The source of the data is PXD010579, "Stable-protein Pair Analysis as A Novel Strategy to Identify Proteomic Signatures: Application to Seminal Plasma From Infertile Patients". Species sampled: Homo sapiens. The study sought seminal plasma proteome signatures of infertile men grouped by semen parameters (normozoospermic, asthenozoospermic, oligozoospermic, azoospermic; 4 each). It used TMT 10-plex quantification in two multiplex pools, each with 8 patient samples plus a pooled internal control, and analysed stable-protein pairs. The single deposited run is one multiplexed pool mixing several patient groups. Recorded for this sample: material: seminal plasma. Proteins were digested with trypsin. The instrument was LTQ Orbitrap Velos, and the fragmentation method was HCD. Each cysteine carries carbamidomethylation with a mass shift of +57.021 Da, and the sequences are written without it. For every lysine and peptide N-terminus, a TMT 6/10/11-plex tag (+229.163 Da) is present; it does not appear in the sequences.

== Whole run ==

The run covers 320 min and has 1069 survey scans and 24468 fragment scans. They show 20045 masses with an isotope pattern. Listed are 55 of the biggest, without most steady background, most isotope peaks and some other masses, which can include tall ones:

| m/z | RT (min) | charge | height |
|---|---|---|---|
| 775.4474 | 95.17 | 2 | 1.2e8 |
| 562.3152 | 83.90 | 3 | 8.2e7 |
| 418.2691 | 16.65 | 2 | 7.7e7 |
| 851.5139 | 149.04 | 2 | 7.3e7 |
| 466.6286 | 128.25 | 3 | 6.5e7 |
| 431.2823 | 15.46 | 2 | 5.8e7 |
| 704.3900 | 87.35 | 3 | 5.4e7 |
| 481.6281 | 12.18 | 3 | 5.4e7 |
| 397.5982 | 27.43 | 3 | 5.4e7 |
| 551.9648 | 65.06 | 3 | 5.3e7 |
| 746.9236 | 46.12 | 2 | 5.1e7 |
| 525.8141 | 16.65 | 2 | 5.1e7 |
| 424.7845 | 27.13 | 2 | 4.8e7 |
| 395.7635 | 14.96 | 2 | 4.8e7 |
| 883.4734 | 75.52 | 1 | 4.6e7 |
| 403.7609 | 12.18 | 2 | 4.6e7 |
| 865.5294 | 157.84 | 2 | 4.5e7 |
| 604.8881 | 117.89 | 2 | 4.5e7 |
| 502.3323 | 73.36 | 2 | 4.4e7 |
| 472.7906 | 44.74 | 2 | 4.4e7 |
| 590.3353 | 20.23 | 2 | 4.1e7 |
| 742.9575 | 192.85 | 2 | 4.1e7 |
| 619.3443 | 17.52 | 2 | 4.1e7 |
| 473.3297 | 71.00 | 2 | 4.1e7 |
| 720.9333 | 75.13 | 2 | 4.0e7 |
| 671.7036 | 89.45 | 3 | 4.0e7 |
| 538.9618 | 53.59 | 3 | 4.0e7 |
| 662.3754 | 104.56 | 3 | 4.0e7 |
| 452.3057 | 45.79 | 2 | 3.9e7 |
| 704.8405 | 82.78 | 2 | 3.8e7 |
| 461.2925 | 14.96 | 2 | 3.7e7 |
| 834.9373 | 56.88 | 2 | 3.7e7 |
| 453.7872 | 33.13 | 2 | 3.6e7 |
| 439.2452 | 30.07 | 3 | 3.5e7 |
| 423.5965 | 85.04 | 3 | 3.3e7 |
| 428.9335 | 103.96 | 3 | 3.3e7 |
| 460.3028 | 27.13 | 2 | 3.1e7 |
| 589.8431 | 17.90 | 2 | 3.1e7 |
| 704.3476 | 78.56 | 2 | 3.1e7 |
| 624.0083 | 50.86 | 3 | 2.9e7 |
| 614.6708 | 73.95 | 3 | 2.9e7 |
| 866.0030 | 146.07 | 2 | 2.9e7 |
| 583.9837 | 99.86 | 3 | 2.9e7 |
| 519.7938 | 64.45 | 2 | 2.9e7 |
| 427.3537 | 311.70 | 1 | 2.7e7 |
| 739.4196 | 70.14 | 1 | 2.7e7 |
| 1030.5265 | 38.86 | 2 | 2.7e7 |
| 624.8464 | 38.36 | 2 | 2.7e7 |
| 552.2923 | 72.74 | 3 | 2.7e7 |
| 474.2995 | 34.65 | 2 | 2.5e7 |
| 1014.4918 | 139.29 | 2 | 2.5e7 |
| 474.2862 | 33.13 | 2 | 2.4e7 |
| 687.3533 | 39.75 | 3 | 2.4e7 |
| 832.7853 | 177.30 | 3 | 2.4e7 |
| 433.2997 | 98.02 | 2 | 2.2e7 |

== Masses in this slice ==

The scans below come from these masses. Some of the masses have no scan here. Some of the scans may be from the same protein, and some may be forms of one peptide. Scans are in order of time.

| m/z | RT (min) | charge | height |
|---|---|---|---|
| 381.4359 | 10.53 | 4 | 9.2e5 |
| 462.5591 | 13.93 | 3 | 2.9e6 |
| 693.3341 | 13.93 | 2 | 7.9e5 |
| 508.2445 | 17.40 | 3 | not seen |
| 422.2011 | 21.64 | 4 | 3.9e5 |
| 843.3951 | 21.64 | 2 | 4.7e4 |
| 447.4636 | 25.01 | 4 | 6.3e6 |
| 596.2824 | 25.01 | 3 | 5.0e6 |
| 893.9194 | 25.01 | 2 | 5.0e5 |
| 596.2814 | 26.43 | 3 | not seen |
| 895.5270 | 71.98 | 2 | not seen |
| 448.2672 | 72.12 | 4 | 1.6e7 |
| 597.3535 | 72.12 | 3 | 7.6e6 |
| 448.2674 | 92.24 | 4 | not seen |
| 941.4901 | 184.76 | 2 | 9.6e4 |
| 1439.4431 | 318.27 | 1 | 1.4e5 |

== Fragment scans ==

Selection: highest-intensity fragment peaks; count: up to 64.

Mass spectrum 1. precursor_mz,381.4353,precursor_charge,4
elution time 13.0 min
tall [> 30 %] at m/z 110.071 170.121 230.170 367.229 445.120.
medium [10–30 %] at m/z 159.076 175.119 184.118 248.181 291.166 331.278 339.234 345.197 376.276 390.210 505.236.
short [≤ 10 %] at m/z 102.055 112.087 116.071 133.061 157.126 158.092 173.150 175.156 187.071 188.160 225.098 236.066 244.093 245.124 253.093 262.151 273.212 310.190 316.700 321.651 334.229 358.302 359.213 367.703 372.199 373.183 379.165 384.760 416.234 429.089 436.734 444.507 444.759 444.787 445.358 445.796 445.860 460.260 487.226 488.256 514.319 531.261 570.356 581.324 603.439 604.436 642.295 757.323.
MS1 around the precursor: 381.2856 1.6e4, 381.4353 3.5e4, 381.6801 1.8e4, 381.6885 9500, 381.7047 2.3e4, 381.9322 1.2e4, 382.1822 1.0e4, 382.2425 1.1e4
Sequences that fit:
1. HVDANDHDQSR	99%
Source protein: Semenogelin-1 (SEMG1, P04279)
Assignments: 110.071: imm. H, 112.087: imm. R-NH3, 158.092: y(1)-NH3, 175.119: y(1), 184.118: b(1)²⁺, 230.170: whole tag, 245.124: y(2)-NH3, 262.151: y(2), 291.166: b(3)²⁺, 321.651: y(5)²⁺, 339.234: a(1), 367.229: b(1), 372.199: y(3)-H2O, 373.183: y(3)-NH3, 379.165: y(6)²⁺, 390.210: y(3), 487.226: y(4)-H2O, 505.236: y(4), 581.324: b(3), 642.295: y(5), 757.323: y(6)

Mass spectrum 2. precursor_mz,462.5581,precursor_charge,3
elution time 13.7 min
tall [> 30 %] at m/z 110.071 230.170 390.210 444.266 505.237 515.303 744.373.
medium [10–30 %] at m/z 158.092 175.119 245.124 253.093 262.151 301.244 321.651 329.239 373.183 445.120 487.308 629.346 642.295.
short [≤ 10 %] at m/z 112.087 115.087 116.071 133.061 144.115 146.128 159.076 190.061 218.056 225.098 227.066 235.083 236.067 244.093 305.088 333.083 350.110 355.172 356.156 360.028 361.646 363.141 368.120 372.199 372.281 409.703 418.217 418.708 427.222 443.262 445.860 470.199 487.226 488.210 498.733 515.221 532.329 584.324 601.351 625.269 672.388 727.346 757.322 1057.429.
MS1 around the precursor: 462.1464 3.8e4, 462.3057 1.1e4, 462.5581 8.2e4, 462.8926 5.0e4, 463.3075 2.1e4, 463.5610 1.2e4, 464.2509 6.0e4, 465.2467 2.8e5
Against scan 1, this peptide measures about 137.06 Da lighter. Shared peaks include scan 1's y(1), y(2), y(3), y(4), y(5), y(5)²⁺ and y(6). Moved by the same mass: that scan's b(3) to 444.266 (b(2) here).
Sequences that fit:
1. VDANDHDQSR	99%
Source protein: Semenogelin-1 (SEMG1, P04279)
Assignments: 110.071: imm. H, 112.087: imm. R-NH3, 158.092: y(1)-NH3, 175.119: y(1), 225.098: internal-DH-CO, 230.170: whole tag, 244.093: internal-DQ, 245.124: y(2)-NH3, 253.093: internal-DH, 262.151: y(2), 301.244: a(1), 321.651: y(5)²⁺, 329.239: b(1), 368.120: internal-DHD, 372.199: y(3)-H2O, 373.183: y(3)-NH3, 390.210: y(3), 444.266: b(2), 487.226: y(4)-H2O, 487.308: a(3), 488.210: y(4)-NH3, 498.733: b(7)²⁺, 505.237: y(4), 515.303: b(3), 601.351: a(4), 625.269: y(5)-NH3, 629.346: b(4), 642.295: y(5), 727.346: b(5)-NH3, 744.373: b(5), 757.322: y(6), 1057.429: y(9)

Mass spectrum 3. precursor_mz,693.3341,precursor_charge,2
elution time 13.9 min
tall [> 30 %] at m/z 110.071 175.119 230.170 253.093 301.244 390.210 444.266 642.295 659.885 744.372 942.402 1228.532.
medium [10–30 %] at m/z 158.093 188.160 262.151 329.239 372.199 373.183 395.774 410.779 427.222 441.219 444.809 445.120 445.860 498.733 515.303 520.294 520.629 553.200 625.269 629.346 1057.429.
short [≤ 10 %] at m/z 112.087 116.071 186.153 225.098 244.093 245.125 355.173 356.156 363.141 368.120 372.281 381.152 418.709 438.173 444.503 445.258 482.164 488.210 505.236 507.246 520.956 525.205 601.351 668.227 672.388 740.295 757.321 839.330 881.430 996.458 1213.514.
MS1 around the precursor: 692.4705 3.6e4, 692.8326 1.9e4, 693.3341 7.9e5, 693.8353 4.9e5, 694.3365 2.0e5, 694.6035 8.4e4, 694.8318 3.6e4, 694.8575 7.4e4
Same neutral mass as scan 2, at another charge and at about the same time. Shared peaks include scan 2's b(7)²⁺, y(1), y(2), y(3), y(4), y(5), y(6) and y(9).
Sequences that fit:
1. VDANDHDQSR	99%
Source protein: Semenogelin-1 (SEMG1, P04279)
Assignments: 110.071: imm. H, 112.087: imm. R-NH3, 158.093: y(1)-NH3, 175.119: y(1), 225.098: internal-DH-CO, 230.170: whole tag, 244.093: internal-DQ, 245.125: y(2)-NH3, 253.093: internal-DH, 262.151: y(2), 301.244: a(1), 329.239: b(1), 368.120: internal-DHD, 372.199: y(3)-H2O, 373.183: y(3)-NH3, 381.152: internal-HDQ, 390.210: y(3), 438.173: internal-ANDH, 441.219: b(6)²⁺, 444.266: b(2), 482.164: internal-NDHD, 488.210: y(4)-NH3, 498.733: b(7)²⁺, 505.236: y(4), 515.303: b(3), 601.351: a(4), 625.269: y(5)-NH3, 629.346: b(4), 642.295: y(5), 740.295: y(6)-NH3, 744.372: b(5), 757.321: y(6), 881.430: b(6), 942.402: y(8), 996.458: b(7), 1057.429: y(9)

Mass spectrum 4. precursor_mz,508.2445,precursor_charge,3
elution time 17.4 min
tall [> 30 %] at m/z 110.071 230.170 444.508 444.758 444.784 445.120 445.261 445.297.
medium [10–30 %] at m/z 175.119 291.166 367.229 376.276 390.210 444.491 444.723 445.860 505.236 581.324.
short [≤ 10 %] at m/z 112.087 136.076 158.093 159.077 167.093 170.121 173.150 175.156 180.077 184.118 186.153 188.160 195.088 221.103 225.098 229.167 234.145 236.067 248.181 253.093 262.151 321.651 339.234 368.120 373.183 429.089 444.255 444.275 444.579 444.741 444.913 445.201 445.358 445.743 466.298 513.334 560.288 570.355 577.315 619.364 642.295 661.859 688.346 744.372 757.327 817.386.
Same neutral mass as scan 1, in a different charge state, but 4 min later. Recurring here: that scan's b(3)²⁺, y(1), y(2), y(3), y(4), y(5), y(5)²⁺ and y(6).
Sequences that fit:
1. HVDANDHDQSR	99%
Source protein: Semenogelin-1 (SEMG1, P04279)
Assignments: 110.071: imm. H, 112.087: imm. R-NH3, 158.093: y(1)-NH3, 175.119: y(1), 184.118: b(1)²⁺, 230.170: whole tag, 262.151: y(2), 291.166: b(3)²⁺, 321.651: y(5)²⁺, 339.234: a(1), 367.229: b(1), 368.120: internal-DHD, 373.183: y(3)-NH3, 390.210: y(3), 466.298: b(2), 505.236: y(4), 581.324: b(3), 642.295: y(5), 757.327: y(6)

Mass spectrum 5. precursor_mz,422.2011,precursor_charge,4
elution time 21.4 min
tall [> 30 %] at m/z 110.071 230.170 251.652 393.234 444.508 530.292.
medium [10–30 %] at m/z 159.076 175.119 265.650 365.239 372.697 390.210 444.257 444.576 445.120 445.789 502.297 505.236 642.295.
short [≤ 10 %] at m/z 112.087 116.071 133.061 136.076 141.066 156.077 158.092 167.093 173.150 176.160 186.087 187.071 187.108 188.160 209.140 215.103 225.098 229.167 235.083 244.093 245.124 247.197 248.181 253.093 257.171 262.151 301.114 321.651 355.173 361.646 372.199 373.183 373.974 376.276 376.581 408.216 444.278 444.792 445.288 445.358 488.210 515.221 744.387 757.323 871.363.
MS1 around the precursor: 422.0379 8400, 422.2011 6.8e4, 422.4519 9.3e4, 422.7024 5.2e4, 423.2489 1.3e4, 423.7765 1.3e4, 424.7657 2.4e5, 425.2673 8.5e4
Relative to scan 1, this peptide measures about 163.06 Da heavier. The peaks in common include scan 1's y(1), y(2), y(3), y(4), y(5), y(5)²⁺ and y(6). Moved by the same mass, divided by the ion's charge: scan 1's b(1) to 530.292 (b(2) here), b(1)²⁺ to 265.650 (b(2)²⁺ here), b(3) to 744.387 (b(4) here), b(3)²⁺ to 372.697 (b(4)²⁺ here).
Sequences that fit:
1. YHVDANDHDQSR	99%
Source protein: Semenogelin-1 (SEMG1, P04279)
Assignments: 110.071: imm. H, 112.087: imm. R-NH3, 136.076: imm. Y, 158.092: y(1)-NH3, 159.076: internal-DA-CO, 175.119: y(1), 186.087: internal-AN, 187.071: internal-DA, 187.108: internal-VD-CO, 215.103: internal-VD, 225.098: internal-DH-CO, 230.170: whole tag, 244.093: internal-DQ, 245.124: y(2)-NH3, 253.093: internal-DH, 262.151: y(2), 265.650: b(2)²⁺, 301.114: internal-DAN, 321.651: y(5)²⁺, 365.239: a(1), 372.199: y(3)-H2O, 372.697: b(4)²⁺, 373.183: y(3)-NH3, 390.210: y(3), 393.234: b(1), 408.216: b(5)²⁺, 488.210: y(4)-NH3, 502.297: a(2), 505.236: y(4), 530.292: b(2), 642.295: y(5), 744.387: b(4), 757.323: y(6), 871.363: y(7)

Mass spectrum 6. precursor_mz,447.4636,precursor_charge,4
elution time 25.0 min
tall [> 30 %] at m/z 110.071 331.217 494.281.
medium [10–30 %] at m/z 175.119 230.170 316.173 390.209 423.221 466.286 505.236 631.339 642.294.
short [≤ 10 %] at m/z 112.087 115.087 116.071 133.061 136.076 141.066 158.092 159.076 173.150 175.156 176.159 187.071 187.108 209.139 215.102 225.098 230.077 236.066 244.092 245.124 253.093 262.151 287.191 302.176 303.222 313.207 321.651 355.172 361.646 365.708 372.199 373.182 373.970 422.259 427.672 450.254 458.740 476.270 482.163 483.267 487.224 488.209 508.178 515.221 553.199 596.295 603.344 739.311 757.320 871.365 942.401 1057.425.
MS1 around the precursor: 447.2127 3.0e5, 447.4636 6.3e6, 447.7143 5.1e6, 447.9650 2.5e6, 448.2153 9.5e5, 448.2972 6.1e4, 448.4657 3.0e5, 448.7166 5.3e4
Against scan 5, the neutral mass is about 101.05 Da heavier. Shared peaks include scan 5's y(1), y(2), y(3), y(4), y(5), y(5)²⁺, y(6) and y(7). Shifted by that mass, divided by the ion's charge: scan 5's b(1) to 494.281 (b(2) here), b(2) to 631.339 (b(3) here), b(2)²⁺ to 316.173 (b(3)²⁺ here), b(4)²⁺ to 423.221 (b(5)²⁺ here), b(5)²⁺ to 458.740 (b(6)²⁺ here).
Sequences that fit:
1. TYHVDANDHDQSR	99%
Source protein: Semenogelin-1 (SEMG1, P04279)
Assignments: 110.071: imm. H, 112.087: imm. R-NH3, 136.076: imm. Y, 158.092: y(1)-NH3, 159.076: internal-DA-CO, 175.119: y(1), 187.071: internal-DA, 187.108: internal-VD-CO, 215.102: internal-VD, 225.098: internal-DH-CO, 230.077: internal-ND, 230.170: whole tag, 244.092: internal-DQ, 245.124: y(2)-NH3, 253.093: internal-DH, 262.151: y(2), 303.222: a(1), 316.173: b(3)²⁺, 321.651: y(5)²⁺, 331.217: b(1), 365.708: b(4)²⁺, 372.199: y(3)-H2O, 373.182: y(3)-NH3, 390.209: y(3), 423.221: b(5)²⁺, 427.672: y(7)-NH3²⁺, 458.740: b(6)²⁺, 466.286: a(2), 476.270: b(2)-H2O, 482.163: internal-NDHD, 487.224: y(4)-H2O, 488.209: y(4)-NH3, 494.281: b(2), 505.236: y(4), 515.221: internal-YHVD, 603.344: a(3), 631.339: b(3), 642.294: y(5), 739.311: y(6)-H2O, 757.320: y(6), 871.365: y(7), 942.401: y(8), 1057.425: y(9)

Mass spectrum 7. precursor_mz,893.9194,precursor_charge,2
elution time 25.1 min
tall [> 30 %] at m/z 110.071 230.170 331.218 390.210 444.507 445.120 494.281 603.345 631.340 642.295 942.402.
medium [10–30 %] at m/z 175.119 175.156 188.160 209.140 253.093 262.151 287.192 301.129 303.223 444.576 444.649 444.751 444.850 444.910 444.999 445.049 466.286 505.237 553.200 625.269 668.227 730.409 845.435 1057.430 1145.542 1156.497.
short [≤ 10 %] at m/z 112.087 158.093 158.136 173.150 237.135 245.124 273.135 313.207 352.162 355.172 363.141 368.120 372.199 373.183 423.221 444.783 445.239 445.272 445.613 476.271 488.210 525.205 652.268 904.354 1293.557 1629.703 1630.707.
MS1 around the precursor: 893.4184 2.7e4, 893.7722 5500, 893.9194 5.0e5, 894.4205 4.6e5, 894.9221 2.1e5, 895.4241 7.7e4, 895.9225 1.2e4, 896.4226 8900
The same neutral mass as scan 6, in a different charge state and at about the same time. Shared peaks include that scan's b(3), y(1), y(2), y(3), y(4), y(5), y(8) and y(9).
Sequences that fit:
1. TYHVDANDHDQSR	99%
Source protein: Semenogelin-1 (SEMG1, P04279)
Assignments: 110.071: imm. H, 112.087: imm. R-NH3, 158.093: y(1)-NH3, 175.119: y(1), 209.140: internal-HV-CO, 230.170: whole tag, 237.135: internal-HV, 245.124: y(2)-NH3, 253.093: internal-DH, 262.151: y(2), 273.135: internal-YH-CO, 301.129: internal-YH, 303.223: a(1), 331.218: b(1), 352.162: internal-HVD, 368.120: internal-DHD, 372.199: y(3)-H2O, 373.183: y(3)-NH3, 390.210: y(3), 466.286: a(2), 476.271: b(2)-H2O, 488.210: y(4)-NH3, 494.281: b(2), 505.237: y(4), 603.345: a(3), 625.269: y(5)-NH3, 631.340: b(3), 642.295: y(5), 730.409: b(4), 845.435: b(5), 942.402: y(8), 1057.430: y(9), 1145.542: b(8), 1156.497: y(10), 1293.557: y(11)

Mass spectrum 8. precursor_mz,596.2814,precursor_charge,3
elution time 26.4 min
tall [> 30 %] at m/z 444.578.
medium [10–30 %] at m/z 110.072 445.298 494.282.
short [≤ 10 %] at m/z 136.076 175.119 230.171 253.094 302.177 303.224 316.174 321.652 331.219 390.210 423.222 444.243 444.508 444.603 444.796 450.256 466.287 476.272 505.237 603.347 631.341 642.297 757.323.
Same neutral mass as scan 7, in a different charge state. Recurring here: that scan's b(1), b(2), b(3), y(1), y(3), y(4) and y(5).
Sequences that fit:
1. TYHVDANDHDQSR	99%
Source protein: Semenogelin-1 (SEMG1, P04279)
Assignments: 110.072: imm. H, 136.076: imm. Y, 175.119: y(1), 230.171: whole tag, 303.224: a(1), 316.174: b(3)²⁺, 321.652: y(5)²⁺, 331.219: b(1), 390.210: y(3), 423.222: b(5)²⁺, 466.287: a(2), 476.272: b(2)-H2O, 494.282: b(2), 505.237: y(4), 603.347: a(3), 631.341: b(3), 642.297: y(5), 757.323: y(6)

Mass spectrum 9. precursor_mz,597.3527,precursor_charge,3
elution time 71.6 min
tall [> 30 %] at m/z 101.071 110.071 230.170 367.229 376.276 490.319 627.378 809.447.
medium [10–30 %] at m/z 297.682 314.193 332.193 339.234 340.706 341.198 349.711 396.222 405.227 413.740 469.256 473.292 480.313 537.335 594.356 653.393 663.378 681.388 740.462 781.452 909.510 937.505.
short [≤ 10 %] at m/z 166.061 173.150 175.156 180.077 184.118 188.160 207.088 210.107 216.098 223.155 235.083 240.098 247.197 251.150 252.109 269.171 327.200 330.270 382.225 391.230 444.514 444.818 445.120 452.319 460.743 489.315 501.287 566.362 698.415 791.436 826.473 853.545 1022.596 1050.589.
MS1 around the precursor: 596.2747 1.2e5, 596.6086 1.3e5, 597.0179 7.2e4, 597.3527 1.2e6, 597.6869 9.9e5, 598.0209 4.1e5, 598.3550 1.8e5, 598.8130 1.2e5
Sequences that fit:
1. HLGGSQQLLHNK	99%
Source protein: Semenogelin-1 (SEMG1, P04279)
Assignments: 101.071: imm. Q, 110.071: imm. H, 184.118: b(1)²⁺, 216.098: internal-SQ, 223.155: internal-LH-CO, 230.170: whole tag, 251.150: internal-LH, 252.109: internal-HN, 269.171: b(3)²⁺, 297.682: b(4)²⁺, 314.193: y(3)²⁺, 332.193: b(5)-H2O²⁺, 339.234: a(1), 341.198: b(5)²⁺, 367.229: b(1), 376.276: y(1), 396.222: b(6)-H2O²⁺, 405.227: b(6)²⁺, 452.319: a(2), 460.743: b(7)-NH3²⁺, 469.256: b(7)²⁺, 473.292: y(2)-NH3, 480.313: b(2), 490.319: y(2), 537.335: b(3), 566.362: a(4), 594.356: b(4), 627.378: y(3), 653.393: a(5), 663.378: b(5)-H2O, 681.388: b(5), 740.462: y(4), 781.452: a(6), 791.436: b(6)-H2O, 809.447: b(6), 853.545: y(5), 909.510: a(7), 937.505: b(7), 1022.596: a(8), 1050.589: b(8)

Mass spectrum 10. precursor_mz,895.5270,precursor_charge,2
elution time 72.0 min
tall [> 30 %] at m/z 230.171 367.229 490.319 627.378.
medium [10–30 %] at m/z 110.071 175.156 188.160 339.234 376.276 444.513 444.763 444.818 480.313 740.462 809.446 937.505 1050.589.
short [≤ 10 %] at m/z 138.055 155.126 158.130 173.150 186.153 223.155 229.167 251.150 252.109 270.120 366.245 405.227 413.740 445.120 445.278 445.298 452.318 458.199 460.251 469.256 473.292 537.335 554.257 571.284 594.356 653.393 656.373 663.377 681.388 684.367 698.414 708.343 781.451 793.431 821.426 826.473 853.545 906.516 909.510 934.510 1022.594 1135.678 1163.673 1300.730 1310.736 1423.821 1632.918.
The same neutral mass as scan 9, at another charge and at about the same time. The peaks in common include that scan's b(7), b(7)²⁺, b(8), y(1), y(2), y(3), y(4) and y(5).
Sequences that fit:
1. HLGGSQQLLHNK	99%
Source protein: Semenogelin-1 (SEMG1, P04279)
Assignments: 110.071: imm. H, 223.155: internal-LH-CO, 230.171: whole tag, 251.150: internal-LH, 252.109: internal-HN, 339.234: a(1), 367.229: b(1), 376.276: y(1), 405.227: b(6)²⁺, 452.318: a(2), 460.251: b(7)-H2O²⁺, 469.256: b(7)²⁺, 473.292: y(2)-NH3, 480.313: b(2), 490.319: y(2), 537.335: b(3), 594.356: b(4), 627.378: y(3), 653.393: a(5), 663.377: b(5)-H2O, 681.388: b(5), 740.462: y(4), 781.451: a(6), 809.446: b(6), 853.545: y(5), 909.510: a(7), 937.505: b(7), 1022.594: a(8), 1050.589: b(8), 1135.678: a(9), 1163.673: b(9), 1300.730: b(10), 1310.736: y(10), 1423.821: y(11)

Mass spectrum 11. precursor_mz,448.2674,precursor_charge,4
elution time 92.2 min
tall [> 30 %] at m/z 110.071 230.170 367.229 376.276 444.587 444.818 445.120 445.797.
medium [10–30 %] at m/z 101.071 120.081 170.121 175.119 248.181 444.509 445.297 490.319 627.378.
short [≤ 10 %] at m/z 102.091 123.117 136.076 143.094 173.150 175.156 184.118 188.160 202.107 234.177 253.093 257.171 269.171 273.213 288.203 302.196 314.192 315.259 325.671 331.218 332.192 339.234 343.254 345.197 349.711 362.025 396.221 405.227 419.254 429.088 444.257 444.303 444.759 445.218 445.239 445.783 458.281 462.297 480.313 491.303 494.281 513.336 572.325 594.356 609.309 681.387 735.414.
The same neutral mass as scan 10, in a different charge state, but 20 min later. Shared peaks include that scan's b(1), b(2), b(4), b(5), b(6)²⁺, y(1), y(2) and y(3).
Sequences that fit:
1. HLGGSQQLLHNK	99%
Source protein: Semenogelin-1 (SEMG1, P04279)
Assignments: 101.071: imm. Q, 110.071: imm. H, 184.118: b(1)²⁺, 230.170: whole tag, 269.171: b(3)²⁺, 314.192: y(3)²⁺, 332.192: b(5)-H2O²⁺, 339.234: a(1), 367.229: b(1), 376.276: y(1), 396.221: b(6)-H2O²⁺, 405.227: b(6)²⁺, 480.313: b(2), 490.319: y(2), 491.303: y(6)²⁺, 594.356: b(4), 627.378: y(3), 681.387: b(5)

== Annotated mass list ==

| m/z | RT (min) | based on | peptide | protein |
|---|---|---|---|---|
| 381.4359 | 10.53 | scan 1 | HVDANDHDQSR | SEMG1 |
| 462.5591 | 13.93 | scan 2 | VDANDHDQSR | SEMG1 |
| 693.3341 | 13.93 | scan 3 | VDANDHDQSR | SEMG1 |
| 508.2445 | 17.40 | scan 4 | HVDANDHDQSR | SEMG1 |
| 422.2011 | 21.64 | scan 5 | YHVDANDHDQSR | SEMG1 |
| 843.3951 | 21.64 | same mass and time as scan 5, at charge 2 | YHVDANDHDQSR | SEMG1 |
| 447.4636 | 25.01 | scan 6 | TYHVDANDHDQSR | SEMG1 |
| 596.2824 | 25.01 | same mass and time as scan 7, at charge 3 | TYHVDANDHDQSR | SEMG1 |
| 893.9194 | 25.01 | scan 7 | TYHVDANDHDQSR | SEMG1 |
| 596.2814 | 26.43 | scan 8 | TYHVDANDHDQSR | SEMG1 |
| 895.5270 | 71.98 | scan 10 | HLGGSQQLLHNK | SEMG1 |
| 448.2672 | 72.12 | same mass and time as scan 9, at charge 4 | HLGGSQQLLHNK | SEMG1 |
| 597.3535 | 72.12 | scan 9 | HLGGSQQLLHNK | SEMG1 |
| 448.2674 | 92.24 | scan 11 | HLGGSQQLLHNK | SEMG1 |
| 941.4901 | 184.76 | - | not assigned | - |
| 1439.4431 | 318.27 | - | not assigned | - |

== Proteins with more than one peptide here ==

- Scans 1, 2, 3, 4, 5, 6, 7, 8, 9, 10 and 11: 5 peptides of Semenogelin-1 (SEMG1, P04279). These scans cover residues 68-80 and 99-110 of its 462 residues.